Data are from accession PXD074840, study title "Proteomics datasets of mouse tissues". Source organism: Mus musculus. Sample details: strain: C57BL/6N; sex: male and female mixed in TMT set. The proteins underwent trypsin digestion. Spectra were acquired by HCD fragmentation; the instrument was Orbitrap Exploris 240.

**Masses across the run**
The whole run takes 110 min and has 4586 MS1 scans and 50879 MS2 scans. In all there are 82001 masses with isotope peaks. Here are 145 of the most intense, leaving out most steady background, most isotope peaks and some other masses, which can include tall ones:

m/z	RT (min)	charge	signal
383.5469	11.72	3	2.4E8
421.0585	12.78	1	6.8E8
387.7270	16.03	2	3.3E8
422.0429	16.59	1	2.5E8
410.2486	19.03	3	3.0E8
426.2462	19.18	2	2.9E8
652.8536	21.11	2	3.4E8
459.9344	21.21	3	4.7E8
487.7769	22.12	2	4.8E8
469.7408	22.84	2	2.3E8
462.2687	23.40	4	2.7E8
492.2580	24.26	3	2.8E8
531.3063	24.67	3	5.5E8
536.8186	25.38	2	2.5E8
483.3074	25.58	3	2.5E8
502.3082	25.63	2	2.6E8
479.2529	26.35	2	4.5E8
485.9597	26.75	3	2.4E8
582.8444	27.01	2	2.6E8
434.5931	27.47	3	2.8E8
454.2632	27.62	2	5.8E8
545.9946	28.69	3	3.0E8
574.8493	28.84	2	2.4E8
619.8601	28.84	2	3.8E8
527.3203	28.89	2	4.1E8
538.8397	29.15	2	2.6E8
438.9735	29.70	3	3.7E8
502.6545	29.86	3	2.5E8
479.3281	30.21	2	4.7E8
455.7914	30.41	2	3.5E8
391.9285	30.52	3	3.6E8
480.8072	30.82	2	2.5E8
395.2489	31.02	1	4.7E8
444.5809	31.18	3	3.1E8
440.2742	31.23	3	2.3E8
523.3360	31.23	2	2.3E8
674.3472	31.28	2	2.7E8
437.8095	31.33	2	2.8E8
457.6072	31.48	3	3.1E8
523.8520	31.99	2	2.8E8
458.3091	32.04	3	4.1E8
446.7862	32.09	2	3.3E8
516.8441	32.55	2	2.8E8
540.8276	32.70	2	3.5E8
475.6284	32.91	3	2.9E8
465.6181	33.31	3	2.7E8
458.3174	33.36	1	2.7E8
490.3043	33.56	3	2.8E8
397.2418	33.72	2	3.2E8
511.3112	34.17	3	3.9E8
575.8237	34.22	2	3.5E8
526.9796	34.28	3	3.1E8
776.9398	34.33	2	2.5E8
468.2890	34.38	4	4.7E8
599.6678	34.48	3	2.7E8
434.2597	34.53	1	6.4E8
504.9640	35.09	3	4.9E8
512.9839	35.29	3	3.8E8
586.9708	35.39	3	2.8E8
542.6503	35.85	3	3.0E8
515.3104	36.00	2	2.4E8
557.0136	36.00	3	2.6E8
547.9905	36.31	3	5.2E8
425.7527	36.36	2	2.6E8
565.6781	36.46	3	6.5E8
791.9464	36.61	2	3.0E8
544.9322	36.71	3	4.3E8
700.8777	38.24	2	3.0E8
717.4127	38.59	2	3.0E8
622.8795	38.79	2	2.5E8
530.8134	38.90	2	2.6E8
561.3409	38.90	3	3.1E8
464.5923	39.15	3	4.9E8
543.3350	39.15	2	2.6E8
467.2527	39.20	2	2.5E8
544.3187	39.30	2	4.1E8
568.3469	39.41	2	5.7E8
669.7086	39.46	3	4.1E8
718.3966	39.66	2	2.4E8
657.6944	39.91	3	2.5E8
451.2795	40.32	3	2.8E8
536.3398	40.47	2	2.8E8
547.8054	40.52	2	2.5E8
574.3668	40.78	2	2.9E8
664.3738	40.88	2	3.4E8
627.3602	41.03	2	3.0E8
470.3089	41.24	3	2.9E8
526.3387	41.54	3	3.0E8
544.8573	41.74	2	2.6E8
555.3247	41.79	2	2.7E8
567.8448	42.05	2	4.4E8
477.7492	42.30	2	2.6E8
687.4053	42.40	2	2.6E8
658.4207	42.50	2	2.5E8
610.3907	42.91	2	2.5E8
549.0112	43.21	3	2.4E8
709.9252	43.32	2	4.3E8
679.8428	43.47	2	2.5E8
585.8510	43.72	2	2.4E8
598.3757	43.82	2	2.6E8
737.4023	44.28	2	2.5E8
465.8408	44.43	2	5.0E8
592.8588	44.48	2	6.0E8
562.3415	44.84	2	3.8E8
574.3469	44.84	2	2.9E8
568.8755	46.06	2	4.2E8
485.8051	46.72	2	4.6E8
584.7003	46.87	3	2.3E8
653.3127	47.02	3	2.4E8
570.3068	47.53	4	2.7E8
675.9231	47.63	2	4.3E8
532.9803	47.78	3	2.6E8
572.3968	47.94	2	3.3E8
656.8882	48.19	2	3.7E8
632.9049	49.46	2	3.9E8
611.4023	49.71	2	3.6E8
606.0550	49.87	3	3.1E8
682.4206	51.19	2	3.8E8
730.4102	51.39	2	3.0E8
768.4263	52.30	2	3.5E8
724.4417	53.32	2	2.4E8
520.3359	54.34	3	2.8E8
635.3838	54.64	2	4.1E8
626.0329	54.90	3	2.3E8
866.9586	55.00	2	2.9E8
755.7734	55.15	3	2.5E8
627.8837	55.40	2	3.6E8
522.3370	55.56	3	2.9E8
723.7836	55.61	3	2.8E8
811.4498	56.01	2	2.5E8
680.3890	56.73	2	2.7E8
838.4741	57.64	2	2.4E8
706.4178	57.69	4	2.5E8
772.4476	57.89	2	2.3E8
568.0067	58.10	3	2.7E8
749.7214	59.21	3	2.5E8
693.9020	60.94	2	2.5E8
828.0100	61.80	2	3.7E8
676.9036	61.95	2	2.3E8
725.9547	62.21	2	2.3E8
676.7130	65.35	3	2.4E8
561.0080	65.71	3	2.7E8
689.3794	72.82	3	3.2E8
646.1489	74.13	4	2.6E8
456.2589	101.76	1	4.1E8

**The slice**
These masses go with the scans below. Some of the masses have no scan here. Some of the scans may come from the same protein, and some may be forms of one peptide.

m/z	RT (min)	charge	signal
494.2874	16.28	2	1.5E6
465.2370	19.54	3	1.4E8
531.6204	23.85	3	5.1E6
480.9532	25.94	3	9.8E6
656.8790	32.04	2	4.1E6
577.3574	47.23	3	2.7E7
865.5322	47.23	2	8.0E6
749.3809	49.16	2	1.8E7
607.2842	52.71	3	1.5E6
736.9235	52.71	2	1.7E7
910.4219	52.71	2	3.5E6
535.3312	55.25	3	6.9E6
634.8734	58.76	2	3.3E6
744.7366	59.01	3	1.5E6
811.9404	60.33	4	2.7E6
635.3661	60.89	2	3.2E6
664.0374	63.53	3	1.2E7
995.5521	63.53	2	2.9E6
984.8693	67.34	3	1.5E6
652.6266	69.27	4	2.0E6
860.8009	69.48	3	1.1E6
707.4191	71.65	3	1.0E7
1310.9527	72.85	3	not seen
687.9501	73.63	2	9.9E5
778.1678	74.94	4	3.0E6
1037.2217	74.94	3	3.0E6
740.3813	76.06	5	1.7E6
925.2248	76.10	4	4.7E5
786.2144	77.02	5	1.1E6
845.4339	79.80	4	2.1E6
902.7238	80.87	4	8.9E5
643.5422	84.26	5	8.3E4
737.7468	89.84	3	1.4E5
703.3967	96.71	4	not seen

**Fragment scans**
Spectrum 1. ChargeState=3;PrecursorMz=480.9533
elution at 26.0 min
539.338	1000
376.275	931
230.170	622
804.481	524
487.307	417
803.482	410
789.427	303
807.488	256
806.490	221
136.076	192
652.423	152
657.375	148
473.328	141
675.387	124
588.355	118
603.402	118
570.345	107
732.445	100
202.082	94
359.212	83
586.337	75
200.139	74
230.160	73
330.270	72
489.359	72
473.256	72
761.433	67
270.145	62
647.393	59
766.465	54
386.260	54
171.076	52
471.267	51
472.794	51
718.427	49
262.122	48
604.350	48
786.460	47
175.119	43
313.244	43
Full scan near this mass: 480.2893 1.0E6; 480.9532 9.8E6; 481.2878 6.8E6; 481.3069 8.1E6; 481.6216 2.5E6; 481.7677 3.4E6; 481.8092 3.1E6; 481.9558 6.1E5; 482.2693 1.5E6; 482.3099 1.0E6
Ions assigned: [(376.275, "y1"), (539.338, "y2"), (652.423, "y3"), (766.465, "y4"), (487.307, "b2"), (588.355, "b3"), (675.387, "b4"), (789.427, "b5"), (570.345, "b3-H2O"), (657.375, "b4-H2O"), (330.270, "a1"), (647.393, "a4"), (761.433, "a5"), (202.082, "SN internal"), (136.076, "Imm-Y"), (230.170, "tag ion")]
First choice: K(tmt)ETSNLYK(tmt) (high, 95%)
Source protein: Protein NipSnap homolog 1 (Nipsnap1, O55125)

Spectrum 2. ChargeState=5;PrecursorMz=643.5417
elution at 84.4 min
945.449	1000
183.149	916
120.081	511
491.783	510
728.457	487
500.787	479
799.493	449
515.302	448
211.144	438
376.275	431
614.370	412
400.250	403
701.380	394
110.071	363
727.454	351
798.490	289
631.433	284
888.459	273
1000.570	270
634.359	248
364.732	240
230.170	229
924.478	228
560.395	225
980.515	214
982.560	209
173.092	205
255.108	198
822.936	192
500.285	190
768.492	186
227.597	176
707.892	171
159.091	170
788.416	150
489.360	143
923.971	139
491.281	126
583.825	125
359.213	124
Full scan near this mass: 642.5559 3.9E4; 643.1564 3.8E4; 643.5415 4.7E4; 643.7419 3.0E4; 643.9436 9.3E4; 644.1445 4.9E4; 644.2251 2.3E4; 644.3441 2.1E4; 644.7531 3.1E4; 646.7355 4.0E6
Ions assigned: [(376.275, "y1"), (489.360, "y2"), (560.395, "y3"), (631.433, "y4"), (768.492, "y5"), (634.359, "y10++"), (707.892, "y11++"), (822.936, "y13++"), (888.459, "y14++"), (923.971, "y15++"), (980.515, "y16++"), (359.213, "b1"), (515.302, "b3"), (701.380, "b4"), (945.449, "b6"), (183.149, "PI-CO internal"), (211.144, "PI internal"), (110.071, "Imm-H"), (120.081, "Imm-F"), (159.091, "Imm-W"), (230.170, "tag ion"), (924.478, "y15++ iso1")]
First choice: (tmt)-EVGWEDVPIIAMETFGAHSFHAAIK(tmt) (very high, 99%)
Source protein: L-serine dehydratase/L-threonine deaminase (Sds, Q8VBT2)

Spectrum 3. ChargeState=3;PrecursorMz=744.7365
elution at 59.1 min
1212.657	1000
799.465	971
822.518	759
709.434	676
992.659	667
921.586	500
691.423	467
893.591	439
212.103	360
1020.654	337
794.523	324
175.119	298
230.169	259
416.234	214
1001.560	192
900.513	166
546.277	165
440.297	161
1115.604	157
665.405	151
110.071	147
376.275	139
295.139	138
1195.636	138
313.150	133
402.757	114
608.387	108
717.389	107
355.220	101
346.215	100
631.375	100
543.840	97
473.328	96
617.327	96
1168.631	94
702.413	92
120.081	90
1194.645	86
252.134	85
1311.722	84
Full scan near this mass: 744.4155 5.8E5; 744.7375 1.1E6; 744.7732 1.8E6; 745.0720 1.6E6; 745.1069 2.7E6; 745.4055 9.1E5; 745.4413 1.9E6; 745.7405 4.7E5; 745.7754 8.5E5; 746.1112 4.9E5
Ions assigned: [(175.119, "y1"), (546.277, "y4"), (543.840, "b6++"), (230.169, "tag ion")]
First choice: (tmt)-LK(tmt)PGTMIEWGN(deam)NWAR (low, 40%); alternatively anything else (low, 60%)
Source protein: Protein NipSnap homolog 1 (Nipsnap1, O55125), if the peptide is right

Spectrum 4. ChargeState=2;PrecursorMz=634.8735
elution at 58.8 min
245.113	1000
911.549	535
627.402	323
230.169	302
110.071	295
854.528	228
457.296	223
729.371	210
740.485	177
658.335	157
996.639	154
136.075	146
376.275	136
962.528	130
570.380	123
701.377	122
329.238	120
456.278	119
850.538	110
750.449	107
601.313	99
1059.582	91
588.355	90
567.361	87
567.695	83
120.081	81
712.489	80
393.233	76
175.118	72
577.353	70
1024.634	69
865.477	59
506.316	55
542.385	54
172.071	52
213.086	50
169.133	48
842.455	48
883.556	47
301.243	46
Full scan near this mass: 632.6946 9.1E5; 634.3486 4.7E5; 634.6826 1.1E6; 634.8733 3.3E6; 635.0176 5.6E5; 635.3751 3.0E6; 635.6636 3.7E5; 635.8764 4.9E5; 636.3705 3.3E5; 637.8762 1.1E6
Ions assigned: [(245.113, "y2"), (329.238, "b1"), (457.296, "b2"), (570.380, "b3"), (627.402, "b4"), (740.485, "b5"), (854.528, "b6"), (911.549, "b7"), (1024.634, "b8"), (301.243, "a1"), (542.385, "a3"), (712.489, "a5"), (883.556, "a7"), (996.639, "a8"), (172.071, "NG internal"), (230.169, "tag ion")]
First choice: (tmt)-VQLGLNGLPE (very high, 99%)
Source protein: L-serine dehydratase/L-threonine deaminase (Sds, Q8VBT2)

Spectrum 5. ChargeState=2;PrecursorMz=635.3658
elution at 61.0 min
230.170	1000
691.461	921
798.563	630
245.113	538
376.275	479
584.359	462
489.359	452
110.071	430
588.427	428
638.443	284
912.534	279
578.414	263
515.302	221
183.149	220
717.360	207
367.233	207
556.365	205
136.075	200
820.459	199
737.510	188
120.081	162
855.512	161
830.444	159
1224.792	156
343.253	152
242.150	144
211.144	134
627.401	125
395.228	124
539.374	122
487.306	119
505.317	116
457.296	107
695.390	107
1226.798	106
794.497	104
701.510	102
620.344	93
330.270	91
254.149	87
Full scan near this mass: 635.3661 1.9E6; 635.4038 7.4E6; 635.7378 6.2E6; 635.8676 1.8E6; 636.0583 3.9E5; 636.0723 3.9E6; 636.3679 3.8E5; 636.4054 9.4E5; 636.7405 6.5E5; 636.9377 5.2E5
Against scan 4, this peptide measures about 0.98 Da heavier. The peaks in common include that scan's b2, b4 and y2. Moved by the same mass: that scan's b6 to 855.512, b7 to 912.534.
Ions assigned: [(245.113, "y2"), (457.296, "b2"), (627.401, "b4"), (855.512, "b6"), (912.534, "b7"), (230.170, "tag ion")]
First choice: (tmt)-VQLGLN(deam)GLPE (moderate, 75%); alternatively anything else (very low, 25%)
Source protein: L-serine dehydratase/L-threonine deaminase (Sds, Q8VBT2), if the peptide is right

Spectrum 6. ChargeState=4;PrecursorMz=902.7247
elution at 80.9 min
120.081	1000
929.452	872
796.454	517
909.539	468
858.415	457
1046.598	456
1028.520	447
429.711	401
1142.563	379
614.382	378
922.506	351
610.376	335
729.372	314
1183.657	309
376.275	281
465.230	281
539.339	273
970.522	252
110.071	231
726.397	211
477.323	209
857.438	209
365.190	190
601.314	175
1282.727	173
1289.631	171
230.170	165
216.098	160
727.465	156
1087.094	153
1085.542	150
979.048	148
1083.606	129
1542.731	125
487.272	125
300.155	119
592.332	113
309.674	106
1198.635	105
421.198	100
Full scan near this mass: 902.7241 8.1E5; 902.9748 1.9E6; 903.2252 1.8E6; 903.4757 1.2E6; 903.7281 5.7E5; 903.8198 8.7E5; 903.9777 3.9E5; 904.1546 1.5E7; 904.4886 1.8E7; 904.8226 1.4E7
Ions assigned: [(376.275, "y1"), (539.339, "y2"), (610.376, "y3"), (796.454, "y4"), (909.539, "y5"), (1046.598, "y6"), (1183.657, "y7"), (592.332, "y7++"), (1282.727, "y8"), (922.506, "y13++"), (979.048, "y14++"), (487.272, "b2"), (601.314, "b3"), (729.372, "b4"), (858.415, "b5"), (929.452, "b6"), (1028.520, "b7"), (1085.542, "b8"), (1142.563, "b9"), (1289.631, "b10"), (216.098, "SQ internal"), (300.155, "EAV internal"), (110.071, "Imm-H"), (120.081, "Imm-F"), (230.170, "tag ion")]
First choice: (tmt)-QENQEAVGGFFSQIGELYVVHHLWAYK(tmt) (very high, 99%)
Source protein: Protein NipSnap homolog 1 (Nipsnap1, O55125)

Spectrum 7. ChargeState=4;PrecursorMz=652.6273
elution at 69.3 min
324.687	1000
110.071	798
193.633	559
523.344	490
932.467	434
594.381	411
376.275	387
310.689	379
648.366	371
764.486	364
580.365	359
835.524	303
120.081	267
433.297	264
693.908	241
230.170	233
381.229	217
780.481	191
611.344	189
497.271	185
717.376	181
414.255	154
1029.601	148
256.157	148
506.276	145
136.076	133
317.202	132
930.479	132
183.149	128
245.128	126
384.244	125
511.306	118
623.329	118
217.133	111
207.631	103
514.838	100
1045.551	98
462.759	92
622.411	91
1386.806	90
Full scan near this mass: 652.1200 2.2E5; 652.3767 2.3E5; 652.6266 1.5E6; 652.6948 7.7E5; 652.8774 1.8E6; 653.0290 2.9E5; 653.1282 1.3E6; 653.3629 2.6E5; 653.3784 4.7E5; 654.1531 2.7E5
Ions assigned: [(376.275, "y1"), (433.297, "y2"), (580.365, "y3"), (764.486, "y5"), (835.524, "y6"), (1029.601, "y8"), (1386.806, "y11"), (693.908, "y11++"), (317.202, "b1"), (414.255, "b2"), (511.306, "b3"), (648.366, "b4"), (324.687, "b4++"), (381.229, "b5++"), (462.759, "b6++"), (506.276, "b7++"), (611.344, "b9++"), (497.271, "b7-H2O++"), (217.133, "PF-CO internal"), (245.128, "PF internal"), (623.329, "PFLGHA internal"), (110.071, "Imm-H"), (120.081, "Imm-F"), (136.076, "Imm-Y"), (230.170, "tag ion")]
First choice: (tmt)-SPPHIYSPIPFLGHAIAFGK(tmt) (very high, 99%)
Source protein: Lanosterol 14-alpha demethylase (Cyp51a1, Q8K0C4)

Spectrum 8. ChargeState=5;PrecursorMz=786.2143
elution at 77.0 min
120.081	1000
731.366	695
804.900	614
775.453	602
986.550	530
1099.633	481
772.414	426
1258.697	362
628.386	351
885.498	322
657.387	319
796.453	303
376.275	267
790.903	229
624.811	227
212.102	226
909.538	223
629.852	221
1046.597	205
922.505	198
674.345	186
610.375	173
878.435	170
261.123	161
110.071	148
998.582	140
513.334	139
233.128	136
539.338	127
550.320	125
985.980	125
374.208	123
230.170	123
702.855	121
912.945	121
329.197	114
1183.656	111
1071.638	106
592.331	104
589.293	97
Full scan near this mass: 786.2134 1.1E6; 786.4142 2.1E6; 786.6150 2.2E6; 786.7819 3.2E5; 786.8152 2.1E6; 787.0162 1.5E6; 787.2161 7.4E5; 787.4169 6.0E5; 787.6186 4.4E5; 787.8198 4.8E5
Against scan 6, this peptide measures about 319.17 Da heavier. The peaks in common include scan 6's y2, y3, y4, y5, y6, y7, y7++ and y13++.
Ions assigned: [(376.275, "y1"), (539.338, "y2"), (610.375, "y3"), (796.453, "y4"), (909.538, "y5"), (1046.597, "y6"), (1183.656, "y7"), (592.331, "y7++"), (922.505, "y13++"), (589.293, "b7++"), (624.811, "b8++"), (674.345, "b9++"), (702.855, "b10++"), (731.366, "b11++"), (804.900, "b12++"), (878.435, "b13++"), (985.980, "b15++"), (912.945, "b14-H2O++"), (110.071, "Imm-H"), (120.081, "Imm-F"), (230.170, "tag ion")]
First choice: (tmt)-YRQENQEAVGGFFSQIGELYVVHHLWAYK(tmt) (very high, 99%)
Source protein: Protein NipSnap homolog 1 (Nipsnap1, O55125)
Likely interfering peptide: (tmt)-LGLDFPNLPYLIDGSHK(tmt) [z=3] - y2 513.334, b4 628.386, y4 657.387, y5 772.414, b5 775.453, y6 885.498, b7 986.550, y7 998.582, b8 1099.633, y9 1258.697

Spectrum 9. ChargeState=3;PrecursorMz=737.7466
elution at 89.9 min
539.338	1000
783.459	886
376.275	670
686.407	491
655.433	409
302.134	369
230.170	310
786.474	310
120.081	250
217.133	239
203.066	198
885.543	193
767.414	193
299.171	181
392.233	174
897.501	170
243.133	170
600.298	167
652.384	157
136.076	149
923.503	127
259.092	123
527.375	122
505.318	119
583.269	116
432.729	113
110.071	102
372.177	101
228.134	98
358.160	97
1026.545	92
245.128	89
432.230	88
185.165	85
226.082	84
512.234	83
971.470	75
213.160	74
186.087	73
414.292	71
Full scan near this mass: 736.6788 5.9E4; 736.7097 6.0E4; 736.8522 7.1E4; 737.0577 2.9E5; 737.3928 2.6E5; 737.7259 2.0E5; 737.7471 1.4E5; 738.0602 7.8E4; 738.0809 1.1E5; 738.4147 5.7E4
Ions assigned: [(376.275, "y1"), (505.318, "y2"), (652.384, "y3"), (767.414, "y4"), (923.503, "y6"), (414.292, "b2"), (527.375, "b3"), (655.433, "b4"), (786.474, "b5"), (885.543, "b6"), (120.081, "Imm-F"), (230.170, "tag ion")]
First choice: (tmt)-ALLQMVQQFGVDFEK(tmt) (very high, 99%)
Source protein: Dynamin-2 (Dnm2, P39054)

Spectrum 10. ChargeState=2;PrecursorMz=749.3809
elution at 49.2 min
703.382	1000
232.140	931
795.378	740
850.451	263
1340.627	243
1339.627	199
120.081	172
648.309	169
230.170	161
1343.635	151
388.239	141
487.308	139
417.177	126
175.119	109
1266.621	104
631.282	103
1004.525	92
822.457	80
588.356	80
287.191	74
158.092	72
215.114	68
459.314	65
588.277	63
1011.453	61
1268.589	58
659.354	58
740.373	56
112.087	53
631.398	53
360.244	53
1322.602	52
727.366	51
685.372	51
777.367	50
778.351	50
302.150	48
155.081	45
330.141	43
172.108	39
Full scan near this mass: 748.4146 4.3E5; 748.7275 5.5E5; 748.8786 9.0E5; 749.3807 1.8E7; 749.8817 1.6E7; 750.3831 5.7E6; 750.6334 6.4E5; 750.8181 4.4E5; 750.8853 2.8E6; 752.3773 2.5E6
Ions assigned: [(175.119, "y1"), (232.140, "y2"), (648.309, "y6"), (795.378, "y7"), (1011.453, "y9"), (287.191, "b1"), (388.239, "b2"), (487.308, "b3"), (588.356, "b4"), (703.382, "b5"), (850.451, "b6"), (1004.525, "b8"), (1266.621, "b10"), (158.092, "y1-NH3"), (215.114, "y2-NH3"), (330.141, "y3-NH3"), (631.282, "y6-NH3"), (777.367, "y7-H2O"), (778.351, "y7-NH3"), (685.372, "b5-H2O"), (360.244, "a2"), (459.314, "a3"), (822.457, "a6"), (740.373, "precursor-H2O++"), (155.081, "PG internal"), (302.150, "FPG internal"), (417.177, "DFPG internal"), (112.087, "Imm-R-NH3"), (120.081, "Imm-F"), (230.170, "tag ion")]
First choice: (tmt)-GTVTDFPGFDGR (very high, 99%)
Source protein: Annexin A5 (Anxa5, P48036)

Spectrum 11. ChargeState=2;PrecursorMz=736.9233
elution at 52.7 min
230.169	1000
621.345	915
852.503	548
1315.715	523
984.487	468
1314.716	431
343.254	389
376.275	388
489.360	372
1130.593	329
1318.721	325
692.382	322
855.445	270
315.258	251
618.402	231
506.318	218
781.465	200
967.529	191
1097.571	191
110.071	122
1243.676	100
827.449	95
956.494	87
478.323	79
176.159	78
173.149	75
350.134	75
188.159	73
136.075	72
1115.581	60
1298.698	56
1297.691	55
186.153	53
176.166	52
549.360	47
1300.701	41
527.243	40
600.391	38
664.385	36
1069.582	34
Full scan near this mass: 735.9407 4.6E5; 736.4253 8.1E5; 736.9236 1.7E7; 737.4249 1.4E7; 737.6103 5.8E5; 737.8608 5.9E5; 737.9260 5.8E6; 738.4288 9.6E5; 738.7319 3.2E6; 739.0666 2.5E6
Ions assigned: [(376.275, "y1"), (489.360, "y2"), (618.402, "y3"), (781.465, "y4"), (852.503, "y5"), (967.529, "y6"), (1130.593, "y7"), (343.254, "b1"), (506.318, "b2"), (621.345, "b3"), (692.382, "b4"), (855.445, "b5"), (984.487, "b6"), (1097.571, "b7"), (600.391, "y3-H2O"), (315.258, "a1"), (478.323, "a2"), (664.385, "a4"), (827.449, "a5"), (956.494, "a6"), (1069.582, "a7"), (350.134, "YDA internal"), (136.075, "Imm-Y"), (230.169, "tag ion")]
First choice: (tmt)-LYDAYELK(tmt) (very high, 99%)
Source protein: Annexin A5 (Anxa5, P48036)

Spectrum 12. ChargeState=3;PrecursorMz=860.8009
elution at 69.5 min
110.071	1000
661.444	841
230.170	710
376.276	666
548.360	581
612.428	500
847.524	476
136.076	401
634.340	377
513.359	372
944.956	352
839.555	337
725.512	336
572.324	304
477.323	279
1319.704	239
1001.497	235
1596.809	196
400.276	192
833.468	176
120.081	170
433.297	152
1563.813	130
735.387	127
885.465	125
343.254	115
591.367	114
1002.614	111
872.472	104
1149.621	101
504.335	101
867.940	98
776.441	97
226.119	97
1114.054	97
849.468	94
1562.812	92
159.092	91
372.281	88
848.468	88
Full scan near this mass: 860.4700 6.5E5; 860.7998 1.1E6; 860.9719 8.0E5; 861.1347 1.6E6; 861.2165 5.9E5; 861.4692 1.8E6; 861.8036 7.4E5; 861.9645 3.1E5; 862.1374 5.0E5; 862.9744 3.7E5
Ions assigned: [(376.276, "y1"), (433.297, "y2"), (504.335, "y3"), (591.367, "y4"), (776.441, "y6"), (833.468, "y7"), (110.071, "Imm-H"), (230.170, "tag ion")]
First choice: (tmt)-GQSC(cam)HLDLPQIAVVGGQSAGK(tmt) (moderate, 65%); alternatively anything else (very low, 35%)
Source protein: Dynamin-2 (Dnm2, P39054), if the peptide is right

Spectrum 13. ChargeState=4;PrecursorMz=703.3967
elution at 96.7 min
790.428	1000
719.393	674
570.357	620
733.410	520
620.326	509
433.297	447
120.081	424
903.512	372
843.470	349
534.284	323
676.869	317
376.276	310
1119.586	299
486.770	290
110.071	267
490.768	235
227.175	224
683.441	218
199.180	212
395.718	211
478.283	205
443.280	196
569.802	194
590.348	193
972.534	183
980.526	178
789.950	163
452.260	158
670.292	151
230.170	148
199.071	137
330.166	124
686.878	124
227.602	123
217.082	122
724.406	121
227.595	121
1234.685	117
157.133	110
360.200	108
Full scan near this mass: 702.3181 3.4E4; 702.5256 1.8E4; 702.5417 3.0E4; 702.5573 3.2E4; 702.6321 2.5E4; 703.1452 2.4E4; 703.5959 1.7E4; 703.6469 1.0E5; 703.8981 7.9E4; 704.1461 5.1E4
Ions assigned: [(376.276, "y1"), (433.297, "y2"), (570.357, "y3"), (683.441, "y4"), (843.470, "y5"), (980.526, "y6"), (490.768, "y6++"), (534.284, "y7++"), (569.802, "y8++"), (620.326, "y9++"), (676.869, "y10++"), (733.410, "y11++"), (789.950, "y12++"), (443.280, "b2"), (590.348, "b3"), (719.393, "b4"), (790.428, "b5"), (903.512, "b6"), (1119.586, "b8"), (724.406, "y11-H2O++"), (972.534, "b7-H2O"), (199.071, "SE-H2O internal"), (199.180, "LI-CO internal"), (217.082, "SE internal"), (227.175, "LI internal"), (330.166, "LSE internal"), (110.071, "Imm-H"), (120.081, "Imm-F"), (230.170, "tag ion")]
First choice: (tmt)-NVFEALSELIILTASHC(cam)LHGK(tmt) (very high, 99%)
Source protein: Lanosterol 14-alpha demethylase (Cyp51a1, Q8K0C4)

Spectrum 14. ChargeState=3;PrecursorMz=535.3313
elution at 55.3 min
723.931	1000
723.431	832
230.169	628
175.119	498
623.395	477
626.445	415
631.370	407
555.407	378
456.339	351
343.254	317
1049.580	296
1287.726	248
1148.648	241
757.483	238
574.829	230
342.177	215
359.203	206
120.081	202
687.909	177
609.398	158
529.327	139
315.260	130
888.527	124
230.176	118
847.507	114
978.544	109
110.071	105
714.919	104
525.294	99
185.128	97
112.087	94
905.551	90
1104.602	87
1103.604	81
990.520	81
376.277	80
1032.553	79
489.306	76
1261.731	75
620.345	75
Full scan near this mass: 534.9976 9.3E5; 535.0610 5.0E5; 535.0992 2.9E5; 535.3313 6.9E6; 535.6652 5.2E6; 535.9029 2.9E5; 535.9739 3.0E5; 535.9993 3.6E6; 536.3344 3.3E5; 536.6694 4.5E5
Ions assigned: [(175.119, "y1"), (359.203, "y3"), (847.507, "y5"), (978.544, "y6"), (1049.580, "y7"), (525.294, "y7++"), (1148.648, "y8"), (574.829, "y8++"), (1261.731, "y9"), (631.370, "y9++"), (343.254, "b1"), (456.339, "b2"), (555.407, "b3"), (626.445, "b4"), (757.483, "b5"), (888.527, "b6"), (623.395, "b7++"), (342.177, "y3-NH3"), (1032.553, "y7-NH3"), (315.260, "a1"), (529.327, "precursor-H2O+++"), (489.306, "MK(tmt) internal"), (620.345, "MMK(tmt) internal"), (112.087, "Imm-R-NH3"), (230.169, "tag ion")]
First choice: (tmt)-LIVAMMK(tmt)PSR (very high, 99%)
Source protein: Annexin A5 (Anxa5, P48036)

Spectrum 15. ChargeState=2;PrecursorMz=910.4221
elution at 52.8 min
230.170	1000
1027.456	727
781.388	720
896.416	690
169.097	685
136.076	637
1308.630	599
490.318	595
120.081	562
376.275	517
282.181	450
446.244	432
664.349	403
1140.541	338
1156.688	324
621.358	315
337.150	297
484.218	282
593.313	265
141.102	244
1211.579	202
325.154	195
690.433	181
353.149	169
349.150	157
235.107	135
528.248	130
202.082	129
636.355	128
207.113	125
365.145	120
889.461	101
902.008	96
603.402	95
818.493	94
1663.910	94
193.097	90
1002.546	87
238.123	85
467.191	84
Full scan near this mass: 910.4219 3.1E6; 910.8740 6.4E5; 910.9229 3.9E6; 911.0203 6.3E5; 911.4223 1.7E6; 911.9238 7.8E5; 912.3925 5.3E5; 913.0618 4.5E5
Ions assigned: [(376.275, "y1"), (490.318, "y2"), (621.358, "y3"), (781.388, "y4"), (896.416, "y5"), (1027.456, "y6"), (1140.541, "y7"), (1211.579, "y8"), (1308.630, "y9"), (235.107, "b2"), (349.150, "b4"), (207.113, "a2"), (141.102, "PA-CO internal"), (169.097, "PA internal"), (202.082, "SGG internal"), (282.181, "PAL internal"), (365.145, "SGGY internal"), (528.248, "PALMD internal"), (120.081, "Imm-F"), (136.076, "Imm-Y"), (230.170, "tag ion")]
First choice: FSGGYPALMDC(cam)MNK(tmt) (very high, 99%)
Source protein: Protein NipSnap homolog 1 (Nipsnap1, O55125)

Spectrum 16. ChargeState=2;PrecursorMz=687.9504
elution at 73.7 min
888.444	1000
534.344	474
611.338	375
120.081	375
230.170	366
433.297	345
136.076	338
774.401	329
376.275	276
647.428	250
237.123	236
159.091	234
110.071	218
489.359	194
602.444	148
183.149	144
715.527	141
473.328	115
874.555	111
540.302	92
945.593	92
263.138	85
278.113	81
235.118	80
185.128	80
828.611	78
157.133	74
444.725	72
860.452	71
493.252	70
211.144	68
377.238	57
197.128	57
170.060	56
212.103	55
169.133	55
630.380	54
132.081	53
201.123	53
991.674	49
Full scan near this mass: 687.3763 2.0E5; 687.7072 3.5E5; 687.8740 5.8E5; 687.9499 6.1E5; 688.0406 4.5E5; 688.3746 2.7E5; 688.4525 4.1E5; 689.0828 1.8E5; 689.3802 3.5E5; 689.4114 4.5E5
Ions assigned: none made
First choice: no confident match

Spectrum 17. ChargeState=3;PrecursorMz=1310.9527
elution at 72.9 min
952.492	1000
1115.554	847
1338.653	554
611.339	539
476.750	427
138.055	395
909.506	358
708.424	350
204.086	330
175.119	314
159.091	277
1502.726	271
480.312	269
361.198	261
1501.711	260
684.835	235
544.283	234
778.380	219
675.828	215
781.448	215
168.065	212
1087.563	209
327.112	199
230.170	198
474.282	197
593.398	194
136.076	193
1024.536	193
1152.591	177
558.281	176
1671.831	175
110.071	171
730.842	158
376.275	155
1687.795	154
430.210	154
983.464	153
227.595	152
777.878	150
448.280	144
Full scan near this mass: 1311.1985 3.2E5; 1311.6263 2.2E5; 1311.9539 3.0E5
Ions assigned: [(175.119, "y1"), (361.198, "y2"), (474.282, "y3"), (611.339, "y4"), (781.448, "y6"), (909.506, "y7"), (1024.536, "y8"), (1152.591, "y9"), (1338.653, "y11"), (1501.711, "y12"), (1687.795, "y13"), (480.312, "b2"), (593.398, "b3"), (708.424, "b4"), (952.492, "b6"), (476.750, "b6++"), (1115.554, "b7"), (558.281, "b7++"), (1671.831, "b12"), (777.878, "b11-H2O++"), (1087.563, "a7"), (110.071, "Imm-H"), (136.076, "Imm-Y"), (159.091, "Imm-W"), (230.170, "tag ion"), (778.380, "b11-H2O++ iso1"), (1502.726, "y12 iso1")]
First choice: (tmt)-LHLDEDYPC(cam)SLVGNWNTWYGEQDQAVHLWR (very high, 99%)
Source protein: Protein NipSnap homolog 1 (Nipsnap1, O55125)

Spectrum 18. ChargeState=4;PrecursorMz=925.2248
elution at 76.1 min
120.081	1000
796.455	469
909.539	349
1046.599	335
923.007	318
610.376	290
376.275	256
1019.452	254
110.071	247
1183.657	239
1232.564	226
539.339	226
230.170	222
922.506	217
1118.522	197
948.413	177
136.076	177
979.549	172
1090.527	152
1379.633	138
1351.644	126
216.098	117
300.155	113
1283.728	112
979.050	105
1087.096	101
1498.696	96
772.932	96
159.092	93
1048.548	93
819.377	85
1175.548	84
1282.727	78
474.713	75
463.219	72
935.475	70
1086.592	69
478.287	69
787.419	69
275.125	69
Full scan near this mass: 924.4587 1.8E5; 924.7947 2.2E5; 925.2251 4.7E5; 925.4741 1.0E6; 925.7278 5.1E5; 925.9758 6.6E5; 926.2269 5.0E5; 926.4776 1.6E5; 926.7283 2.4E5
Compared with scan 8, this peptide measures about 229.17 Da lighter. Recurring here: scan 8's y1, y2, y3, y4, y5, y6, y7 and y13++. Shifted by that mass, divided by the ion's charge: that scan's b7++ to 474.713.
Ions assigned: [(376.275, "y1"), (539.339, "y2"), (610.376, "y3"), (796.455, "y4"), (909.539, "y5"), (1046.599, "y6"), (1183.657, "y7"), (1282.727, "y8"), (772.932, "y10++"), (922.506, "y13++"), (979.050, "y14++"), (1086.592, "y16++"), (819.377, "b6"), (948.413, "b7"), (474.713, "b7++"), (1019.452, "b8"), (1118.522, "b9"), (1175.548, "b10"), (1232.564, "b11"), (1379.633, "b12"), (1090.527, "a9"), (1351.644, "a12"), (216.098, "SQ internal"), (275.125, "HH internal"), (300.155, "EAV internal"), (463.219, "GELY internal"), (110.071, "Imm-H"), (120.081, "Imm-F"), (136.076, "Imm-Y"), (159.092, "Imm-W"), (230.170, "tag ion"), (923.007, "y13++ iso1"), (979.549, "y14++ iso1"), (1087.096, "y16++ iso1"), (1283.728, "y8 iso1")]
First choice: YRQENQEAVGGFFSQIGELYVVHHLWAYK(tmt) (very high, 99%)
Source protein: Protein NipSnap homolog 1 (Nipsnap1, O55125)

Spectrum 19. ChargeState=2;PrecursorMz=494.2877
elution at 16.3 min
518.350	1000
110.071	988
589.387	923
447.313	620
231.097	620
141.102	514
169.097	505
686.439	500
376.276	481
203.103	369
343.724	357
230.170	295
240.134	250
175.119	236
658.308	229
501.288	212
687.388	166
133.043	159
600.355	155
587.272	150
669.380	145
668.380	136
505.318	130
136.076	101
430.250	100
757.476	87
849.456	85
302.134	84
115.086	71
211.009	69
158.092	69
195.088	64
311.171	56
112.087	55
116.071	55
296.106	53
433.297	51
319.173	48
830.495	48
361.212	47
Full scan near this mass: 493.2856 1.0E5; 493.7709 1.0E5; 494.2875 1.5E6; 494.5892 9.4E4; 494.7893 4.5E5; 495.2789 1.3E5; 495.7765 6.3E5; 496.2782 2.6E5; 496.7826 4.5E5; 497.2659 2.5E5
Ions assigned: [(376.276, "y1"), (447.313, "y2"), (518.350, "y3"), (589.387, "y4"), (686.439, "y5"), (343.724, "y5++"), (757.476, "y6"), (231.097, "b2"), (302.134, "b3"), (203.103, "a2"), (141.102, "AP-CO internal"), (169.097, "AP internal"), (240.134, "APA internal"), (311.171, "APAA internal"), (230.170, "tag ion")]
First choice: TEAPAAAK(tmt) (very high, 99%)
Source protein: Vesicle-associated membrane protein-associated protein B (Vapb, Q9QY76)

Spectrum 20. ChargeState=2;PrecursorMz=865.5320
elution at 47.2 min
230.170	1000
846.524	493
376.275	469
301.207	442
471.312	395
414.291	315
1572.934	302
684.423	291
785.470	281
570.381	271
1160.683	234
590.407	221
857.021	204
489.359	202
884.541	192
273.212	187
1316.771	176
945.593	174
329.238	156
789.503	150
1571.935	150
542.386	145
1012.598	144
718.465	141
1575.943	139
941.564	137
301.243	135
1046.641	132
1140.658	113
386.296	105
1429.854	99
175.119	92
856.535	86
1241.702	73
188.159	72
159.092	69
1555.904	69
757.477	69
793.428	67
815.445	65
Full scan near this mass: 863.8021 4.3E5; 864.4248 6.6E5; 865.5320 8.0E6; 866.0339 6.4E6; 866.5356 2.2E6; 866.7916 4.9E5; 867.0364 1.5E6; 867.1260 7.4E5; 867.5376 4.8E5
Ions assigned: [(376.275, "y1"), (489.359, "y2"), (590.407, "y3"), (718.465, "y4"), (789.503, "y5"), (846.524, "y6"), (945.593, "y7"), (1046.641, "y8"), (1160.683, "y9"), (1316.771, "y11"), (1429.854, "y12"), (301.207, "b1"), (414.291, "b2"), (471.312, "b3"), (570.381, "b4"), (684.423, "b5"), (785.470, "b6"), (884.541, "b7"), (941.564, "b8"), (1012.598, "b9"), (1140.658, "b10"), (1241.702, "b11"), (273.212, "a1"), (386.296, "a2"), (542.386, "a4"), (757.477, "a6"), (857.021, "precursor-NH3++"), (230.170, "tag ion")]
First choice: (tmt)-ALGVNTVGAQTLK(tmt) (very high, 99%)
Source protein: L-serine dehydratase/L-threonine deaminase (Sds, Q8VBT2)

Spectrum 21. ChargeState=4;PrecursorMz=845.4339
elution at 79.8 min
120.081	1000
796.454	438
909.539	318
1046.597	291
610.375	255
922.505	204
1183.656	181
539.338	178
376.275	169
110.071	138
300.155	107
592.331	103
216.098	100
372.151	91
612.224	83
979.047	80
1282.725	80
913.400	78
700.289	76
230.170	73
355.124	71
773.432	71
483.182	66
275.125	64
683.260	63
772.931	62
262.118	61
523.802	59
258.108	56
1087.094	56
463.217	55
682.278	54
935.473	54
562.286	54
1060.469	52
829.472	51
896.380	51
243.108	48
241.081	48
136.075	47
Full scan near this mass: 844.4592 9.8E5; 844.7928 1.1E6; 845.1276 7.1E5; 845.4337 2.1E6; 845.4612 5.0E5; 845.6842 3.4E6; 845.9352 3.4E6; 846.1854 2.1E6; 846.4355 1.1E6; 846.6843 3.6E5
Against scan 6, this peptide measures about 229.16 Da lighter. Shared peaks include that scan's y4, y5, y6, y7, y7++, y8, y13++ and y14++. Moved by the same mass: that scan's b2 to 258.108, b3 to 372.151, b6 to 700.289, b9 to 913.400, b10 to 1060.469.
Ions assigned: [(376.275, "y1"), (539.338, "y2"), (610.375, "y3"), (796.454, "y4"), (909.539, "y5"), (1046.597, "y6"), (523.802, "y6++"), (1183.656, "y7"), (592.331, "y7++"), (1282.725, "y8"), (772.931, "y10++"), (829.472, "y11++"), (922.505, "y13++"), (979.047, "y14++"), (258.108, "b2"), (372.151, "b3"), (700.289, "b6"), (913.400, "b9"), (1060.469, "b10"), (241.081, "b2-NH3"), (355.124, "b3-NH3"), (483.182, "b4-NH3"), (612.224, "b5-NH3"), (682.278, "b6-H2O"), (683.260, "b6-NH3"), (896.380, "b9-NH3"), (216.098, "SQ internal"), (243.108, "NQ internal"), (262.118, "GGF internal"), (275.125, "HH internal"), (300.155, "EAV internal"), (463.217, "GELY internal"), (110.071, "Imm-H"), (120.081, "Imm-F"), (136.075, "Imm-Y"), (230.170, "tag ion"), (773.432, "y10++ iso1")]
First choice: QENQEAVGGFFSQIGELYVVHHLWAYK(tmt) (very high, 99%)
Source protein: Protein NipSnap homolog 1 (Nipsnap1, O55125)

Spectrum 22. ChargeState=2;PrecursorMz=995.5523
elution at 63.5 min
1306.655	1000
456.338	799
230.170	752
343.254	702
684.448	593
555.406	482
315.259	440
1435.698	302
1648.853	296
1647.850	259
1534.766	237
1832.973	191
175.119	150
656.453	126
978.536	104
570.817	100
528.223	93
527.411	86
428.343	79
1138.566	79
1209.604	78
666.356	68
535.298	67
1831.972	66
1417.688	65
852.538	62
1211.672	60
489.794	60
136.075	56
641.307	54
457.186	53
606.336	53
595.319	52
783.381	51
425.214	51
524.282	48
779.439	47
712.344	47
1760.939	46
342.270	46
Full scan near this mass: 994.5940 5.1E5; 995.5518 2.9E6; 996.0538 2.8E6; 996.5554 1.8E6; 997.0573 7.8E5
Ions assigned: [(175.119, "y1"), (425.214, "y3"), (524.282, "y4"), (595.319, "y5"), (666.356, "y6"), (779.439, "y7"), (978.536, "y10"), (1138.566, "y11"), (1209.604, "y12"), (1306.655, "y13"), (1435.698, "y14"), (1534.766, "y15"), (1647.850, "y16"), (343.254, "b1"), (456.338, "b2"), (555.406, "b3"), (684.448, "b4"), (852.538, "b6"), (1211.672, "b10"), (1417.688, "y14-H2O"), (315.259, "a1"), (428.343, "a2"), (527.411, "a3"), (656.453, "a4"), (457.186, "PAC(cam)GA internal"), (528.223, "PAC(cam)GAA internal"), (136.075, "Imm-Y"), (230.170, "tag ion"), (1648.853, "y16 iso1")]
First choice: (tmt)-ILVEPAC(cam)GAALAAVYSR (very high, 99%)
Source protein: L-serine dehydratase/L-threonine deaminase (Sds, Q8VBT2)

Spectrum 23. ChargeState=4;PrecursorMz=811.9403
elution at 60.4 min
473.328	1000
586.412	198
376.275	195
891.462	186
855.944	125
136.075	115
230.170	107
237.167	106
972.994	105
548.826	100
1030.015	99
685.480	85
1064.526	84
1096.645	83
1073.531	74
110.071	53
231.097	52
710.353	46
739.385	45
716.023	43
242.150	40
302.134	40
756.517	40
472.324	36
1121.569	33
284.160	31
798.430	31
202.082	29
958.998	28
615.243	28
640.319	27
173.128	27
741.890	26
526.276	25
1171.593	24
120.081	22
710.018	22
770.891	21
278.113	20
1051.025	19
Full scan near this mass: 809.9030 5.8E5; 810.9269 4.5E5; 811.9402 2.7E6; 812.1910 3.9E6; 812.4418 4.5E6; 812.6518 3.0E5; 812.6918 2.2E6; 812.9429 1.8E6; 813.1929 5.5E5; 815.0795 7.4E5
Ions assigned: [(376.275, "y1"), (473.328, "y2"), (237.167, "y2++"), (586.412, "y3"), (685.480, "y4"), (756.517, "y5"), (242.150, "b2"), (526.276, "b4"), (640.319, "b5"), (739.385, "b6"), (1096.645, "b7"), (548.826, "b7++"), (741.890, "b10++"), (798.430, "b11++"), (855.944, "b12++"), (891.462, "b13++"), (972.994, "b14++"), (1030.015, "b15++"), (1073.531, "b16++"), (716.023, "b16+++"), (1064.526, "b16-H2O++"), (1121.569, "b17-NH3++"), (1171.593, "b18-H2O++"), (202.082, "NS internal"), (231.097, "TE internal"), (278.113, "YN internal"), (302.134, "TEA internal"), (615.243, "PEC(cam)LD internal"), (110.071, "Imm-H"), (120.081, "Imm-F"), (136.075, "Imm-Y"), (230.170, "tag ion")]
First choice: IQFHNVK(tmt)PEC(cam)LDAYNSLTEAVLPK(tmt) (very high, 99%)
Source protein: Protein NipSnap homolog 1 (Nipsnap1, O55125)

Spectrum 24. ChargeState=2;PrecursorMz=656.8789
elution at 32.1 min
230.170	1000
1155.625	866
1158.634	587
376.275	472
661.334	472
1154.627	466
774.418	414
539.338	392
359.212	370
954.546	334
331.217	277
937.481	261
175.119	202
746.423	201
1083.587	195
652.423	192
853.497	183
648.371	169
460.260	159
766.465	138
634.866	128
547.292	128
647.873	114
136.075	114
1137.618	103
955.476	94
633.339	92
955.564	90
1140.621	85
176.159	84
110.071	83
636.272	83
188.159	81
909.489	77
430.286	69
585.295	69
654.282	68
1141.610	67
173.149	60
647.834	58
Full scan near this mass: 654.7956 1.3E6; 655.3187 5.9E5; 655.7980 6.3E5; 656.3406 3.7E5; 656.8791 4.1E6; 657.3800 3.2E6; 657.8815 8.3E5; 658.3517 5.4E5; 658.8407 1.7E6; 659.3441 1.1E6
Compared with scan 1, this peptide measures about 128.09 Da lighter. Shared peaks include that scan's y1, y2, y3 and y4. Shifted by that mass: that scan's b2 to 359.212 (b1 here), b3 to 460.260 (b2 here), b4 to 547.292 (b3 here), b5 to 661.334 (b4 here).
Ions assigned: [(376.275, "y1"), (539.338, "y2"), (652.423, "y3"), (766.465, "y4"), (853.497, "y5"), (954.546, "y6"), (359.212, "b1"), (460.260, "b2"), (547.292, "b3"), (661.334, "b4"), (774.418, "b5"), (937.481, "b6"), (331.217, "a1"), (633.339, "a4"), (746.423, "a5"), (909.489, "a6"), (647.873, "precursor-H2O++"), (648.371, "precursor-NH3++"), (136.075, "Imm-Y"), (230.170, "tag ion")]
First choice: (tmt)-ETSNLYK(tmt) (very high, 99%)
Source protein: Protein NipSnap homolog 1 (Nipsnap1, O55125)

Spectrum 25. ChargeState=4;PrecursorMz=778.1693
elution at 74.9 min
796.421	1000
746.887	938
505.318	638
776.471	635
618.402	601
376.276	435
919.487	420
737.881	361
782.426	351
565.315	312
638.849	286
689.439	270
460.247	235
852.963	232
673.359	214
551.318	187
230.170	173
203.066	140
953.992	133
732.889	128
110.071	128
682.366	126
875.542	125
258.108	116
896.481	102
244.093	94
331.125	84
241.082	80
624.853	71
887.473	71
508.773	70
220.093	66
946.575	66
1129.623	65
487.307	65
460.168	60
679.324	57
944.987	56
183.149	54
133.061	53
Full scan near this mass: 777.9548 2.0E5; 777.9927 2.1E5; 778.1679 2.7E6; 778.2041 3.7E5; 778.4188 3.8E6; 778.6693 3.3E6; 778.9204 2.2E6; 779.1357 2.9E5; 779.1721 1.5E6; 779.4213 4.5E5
Ions assigned: [(376.276, "y1"), (505.318, "y2"), (618.402, "y3"), (689.439, "y4"), (776.471, "y5"), (875.542, "y6"), (946.575, "y7"), (782.426, "b4"), (919.487, "b5"), (460.247, "b5++"), (508.773, "b6++"), (1129.623, "b7"), (565.315, "b7++"), (638.849, "b8++"), (682.366, "b9++"), (746.887, "b10++"), (796.421, "b11++"), (852.963, "b12++"), (896.481, "b13++"), (953.992, "b14++"), (487.307, "y2-H2O"), (673.359, "b9-H2O++"), (737.881, "b10-H2O++"), (887.473, "b13-H2O++"), (944.987, "b14-H2O++"), (203.066, "SD internal"), (244.093, "DQ internal"), (258.108, "QE internal"), (331.125, "SDQ internal"), (460.168, "SDQE internal"), (110.071, "Imm-H"), (230.170, "tag ion")]
First choice: (tmt)-LFYEHPIFSEVISDQEAVSALEK(tmt) (very high, 99%)
Source protein: L-serine dehydratase/L-threonine deaminase (Sds, Q8VBT2)

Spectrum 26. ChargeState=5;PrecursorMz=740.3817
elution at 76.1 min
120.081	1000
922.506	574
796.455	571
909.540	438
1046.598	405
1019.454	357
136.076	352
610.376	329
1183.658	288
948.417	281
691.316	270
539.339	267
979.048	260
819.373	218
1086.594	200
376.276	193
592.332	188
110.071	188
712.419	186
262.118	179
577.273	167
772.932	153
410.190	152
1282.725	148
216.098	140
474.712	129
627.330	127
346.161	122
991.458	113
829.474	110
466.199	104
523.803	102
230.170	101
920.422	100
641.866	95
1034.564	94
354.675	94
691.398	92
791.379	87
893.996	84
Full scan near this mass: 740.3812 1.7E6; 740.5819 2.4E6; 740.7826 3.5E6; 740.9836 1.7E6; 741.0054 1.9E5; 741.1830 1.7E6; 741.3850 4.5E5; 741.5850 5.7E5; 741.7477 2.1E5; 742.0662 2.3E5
The same neutral mass as scan 18, at another charge and at about the same time. The peaks in common include scan 18's y5, y6, y7, y8, y10++, y13++, y14++ and y16++.
Ions assigned: [(376.276, "y1"), (539.339, "y2"), (610.376, "y3"), (796.455, "y4"), (909.540, "y5"), (1046.598, "y6"), (523.803, "y6++"), (1183.658, "y7"), (592.332, "y7++"), (1282.725, "y8"), (641.866, "y8++"), (691.398, "y9++"), (772.932, "y10++"), (829.474, "y11++"), (893.996, "y12++"), (922.506, "y13++"), (979.048, "y14++"), (1086.594, "y16++"), (577.273, "b4"), (691.316, "b5"), (346.161, "b5++"), (819.373, "b6"), (410.190, "b6++"), (948.417, "b7"), (474.712, "b7++"), (1019.454, "b8"), (1034.564, "y15-NH3++"), (466.199, "b7-NH3++"), (791.379, "a6"), (920.422, "a7"), (991.458, "a8"), (216.098, "SQ internal"), (262.118, "GGF internal"), (110.071, "Imm-H"), (120.081, "Imm-F"), (136.076, "Imm-Y"), (230.170, "tag ion")]
First choice: YRQENQEAVGGFFSQIGELYVVHHLWAYK(tmt) (very high, 99%)
Source protein: Protein NipSnap homolog 1 (Nipsnap1, O55125)

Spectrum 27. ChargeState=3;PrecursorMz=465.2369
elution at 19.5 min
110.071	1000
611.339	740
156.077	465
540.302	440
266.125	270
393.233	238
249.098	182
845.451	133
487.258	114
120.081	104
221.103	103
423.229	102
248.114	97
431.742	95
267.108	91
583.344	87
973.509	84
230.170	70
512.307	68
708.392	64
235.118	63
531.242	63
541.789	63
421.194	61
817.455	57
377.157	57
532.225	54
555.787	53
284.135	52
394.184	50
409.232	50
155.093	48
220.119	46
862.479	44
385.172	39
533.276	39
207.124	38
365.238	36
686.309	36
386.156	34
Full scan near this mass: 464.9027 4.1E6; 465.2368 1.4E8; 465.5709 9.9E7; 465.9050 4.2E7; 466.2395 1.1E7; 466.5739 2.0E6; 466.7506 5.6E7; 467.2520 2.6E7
Ions assigned: none made
First choice: unassigned

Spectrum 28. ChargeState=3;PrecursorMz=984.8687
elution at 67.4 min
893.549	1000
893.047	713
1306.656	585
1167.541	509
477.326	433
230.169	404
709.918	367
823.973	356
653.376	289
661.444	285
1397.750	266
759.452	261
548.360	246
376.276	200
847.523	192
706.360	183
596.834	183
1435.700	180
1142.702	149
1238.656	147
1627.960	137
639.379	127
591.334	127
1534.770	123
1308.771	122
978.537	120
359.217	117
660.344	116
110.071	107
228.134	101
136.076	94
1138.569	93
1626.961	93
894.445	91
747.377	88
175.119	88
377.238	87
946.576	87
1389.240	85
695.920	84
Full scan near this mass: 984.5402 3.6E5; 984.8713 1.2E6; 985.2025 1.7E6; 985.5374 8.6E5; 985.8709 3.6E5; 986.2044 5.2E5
Against scan 22, this peptide measures about 962.49 Da heavier. The peaks in common include that scan's y1, y10, y11, y13, y14 and y15.
Ions assigned: [(175.119, "y1"), (978.537, "y10"), (1138.569, "y11"), (1306.656, "y13"), (1435.700, "y14"), (1534.770, "y15"), (377.238, "b1"), (591.334, "b3"), (706.360, "b4"), (596.834, "b6++"), (653.376, "b7++"), (709.918, "b8++"), (759.452, "b9++"), (823.973, "b10++"), (136.076, "Imm-Y"), (230.169, "tag ion")]
First choice: (tmt)-FVDDEK(tmt)ILVEPAC(cam)GAALAAVYSR (very high, 99%)
Source protein: L-serine dehydratase/L-threonine deaminase (Sds, Q8VBT2)
Likely interfering peptide: (tmt)-EATESFASDPILYRPVAVALDTK(tmt) [z=3] - y1 376.276, y2 477.326, b4 660.344, b5 747.377, b6 894.445, y7 946.576, y9 1142.702, b9 1167.541

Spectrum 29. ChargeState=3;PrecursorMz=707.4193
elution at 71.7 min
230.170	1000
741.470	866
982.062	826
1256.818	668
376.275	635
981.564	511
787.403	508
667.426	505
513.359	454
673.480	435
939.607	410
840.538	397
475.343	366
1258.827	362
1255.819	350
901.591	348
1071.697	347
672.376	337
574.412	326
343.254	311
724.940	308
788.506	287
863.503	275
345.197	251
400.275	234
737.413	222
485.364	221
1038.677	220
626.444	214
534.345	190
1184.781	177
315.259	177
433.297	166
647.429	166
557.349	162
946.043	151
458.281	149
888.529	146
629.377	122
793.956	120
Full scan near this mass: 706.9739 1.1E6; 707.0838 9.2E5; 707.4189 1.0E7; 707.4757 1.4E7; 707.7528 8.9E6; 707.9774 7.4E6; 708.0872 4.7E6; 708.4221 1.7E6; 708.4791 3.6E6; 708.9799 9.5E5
Ions assigned: [(376.275, "y1"), (433.297, "y2"), (534.345, "y3"), (647.429, "y4"), (863.503, "y6"), (667.426, "y8++"), (724.940, "y9++"), (888.529, "y12++"), (345.197, "b1"), (458.281, "b2"), (557.349, "b3"), (672.376, "b4"), (787.403, "b5"), (629.377, "b7++"), (737.413, "b9++"), (793.956, "b10++"), (230.170, "tag ion")]
First choice: (tmt)-DLVDDLK(tmt)SELTGK(tmt) (very high, 99%)
Source protein: Annexin A5 (Anxa5, P48036)
Likely interfering peptide: (tmt)-LGILDVVVK(tmt) [z=2] - b2 400.275, y2 475.343, b3 513.359, y3 574.412, b4 626.444, y4 673.480, b5 741.470, y5 788.506, b6 840.538, y6 901.591, b7 939.607, b8 1038.677, y8 1071.697

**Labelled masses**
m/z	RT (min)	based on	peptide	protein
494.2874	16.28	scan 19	TEAPAAAK(tmt)	Vapb
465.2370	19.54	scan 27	unassigned	-
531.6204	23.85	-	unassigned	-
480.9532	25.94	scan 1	K(tmt)ETSNLYK(tmt)	Nipsnap1
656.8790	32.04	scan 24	(tmt)-ETSNLYK(tmt)	Nipsnap1
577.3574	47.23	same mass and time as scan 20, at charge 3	(tmt)-ALGVNTVGAQTLK(tmt)	Sds
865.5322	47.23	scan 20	(tmt)-ALGVNTVGAQTLK(tmt)	Sds
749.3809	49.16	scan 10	(tmt)-GTVTDFPGFDGR	Anxa5
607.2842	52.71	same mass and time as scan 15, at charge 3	FSGGYPALMDC(cam)MNK(tmt)	Nipsnap1
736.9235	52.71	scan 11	(tmt)-LYDAYELK(tmt)	Anxa5
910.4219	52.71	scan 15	FSGGYPALMDC(cam)MNK(tmt)	Nipsnap1
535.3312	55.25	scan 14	(tmt)-LIVAMMK(tmt)PSR	Anxa5
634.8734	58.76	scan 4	(tmt)-VQLGLNGLPE	Sds
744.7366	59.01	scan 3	(tmt)-LK(tmt)PGTMIEWGN(deam)NWAR (only a guess)	Nipsnap1, if the peptide is right
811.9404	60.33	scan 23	IQFHNVK(tmt)PEC(cam)LDAYNSLTEAVLPK(tmt)	Nipsnap1
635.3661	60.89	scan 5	(tmt)-VQLGLN(deam)GLPE (uncertain)	Sds, if the peptide is right
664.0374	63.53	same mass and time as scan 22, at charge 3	(tmt)-ILVEPAC(cam)GAALAAVYSR	Sds
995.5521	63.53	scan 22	(tmt)-ILVEPAC(cam)GAALAAVYSR	Sds
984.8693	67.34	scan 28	(tmt)-FVDDEK(tmt)ILVEPAC(cam)GAALAAVYSR	Sds
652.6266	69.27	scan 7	(tmt)-SPPHIYSPIPFLGHAIAFGK(tmt)	Cyp51a1
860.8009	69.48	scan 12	(tmt)-GQSC(cam)HLDLPQIAVVGGQSAGK(tmt) (uncertain)	Dnm2, if the peptide is right
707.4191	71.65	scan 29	(tmt)-DLVDDLK(tmt)SELTGK(tmt)	Anxa5
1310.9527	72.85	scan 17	(tmt)-LHLDEDYPC(cam)SLVGNWNTWYGEQDQAVHLWR	Nipsnap1
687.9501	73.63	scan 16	unassigned	-
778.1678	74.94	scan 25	(tmt)-LFYEHPIFSEVISDQEAVSALEK(tmt)	Sds
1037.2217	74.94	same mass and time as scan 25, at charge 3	(tmt)-LFYEHPIFSEVISDQEAVSALEK(tmt)	Sds
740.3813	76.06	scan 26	YRQENQEAVGGFFSQIGELYVVHHLWAYK(tmt)	Nipsnap1
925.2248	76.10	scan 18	YRQENQEAVGGFFSQIGELYVVHHLWAYK(tmt)	Nipsnap1
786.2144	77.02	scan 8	(tmt)-YRQENQEAVGGFFSQIGELYVVHHLWAYK(tmt)	Nipsnap1
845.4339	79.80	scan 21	QENQEAVGGFFSQIGELYVVHHLWAYK(tmt)	Nipsnap1
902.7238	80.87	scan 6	(tmt)-QENQEAVGGFFSQIGELYVVHHLWAYK(tmt)	Nipsnap1
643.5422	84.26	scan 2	(tmt)-EVGWEDVPIIAMETFGAHSFHAAIK(tmt)	Sds
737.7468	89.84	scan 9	(tmt)-ALLQMVQQFGVDFEK(tmt)	Dnm2
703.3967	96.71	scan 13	(tmt)-NVFEALSELIILTASHC(cam)LHGK(tmt)	Cyp51a1

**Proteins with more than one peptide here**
- Scans 1, 6, 8, 15, 17, 18, 21, 23, 24 and 26: 7 peptides of Protein NipSnap homolog 1 (Nipsnap1, O55125). These scans cover residues 66-141 and 210-238 of its 284 residues. Scan 3 may belong here too.
- Scans 2, 4, 20, 22, 25 and 28: 6 peptides of L-serine dehydratase/L-threonine deaminase (Sds, Q8VBT2). These scans cover residues 182-206, 222-280 and 318-327 of its 327 residues. Scan 5 may belong here too.
- Scans 7 and 13: 2 peptides of Lanosterol 14-alpha demethylase (Cyp51a1, Q8K0C4). These scans cover residues 60-79 and 193-213 of its 503 residues.
- Scans 10, 11, 14 and 29: 4 peptides of Annexin A5 (Anxa5, P48036). These scans cover residues 5-16, 62-74 and 78-95 of its 319 residues.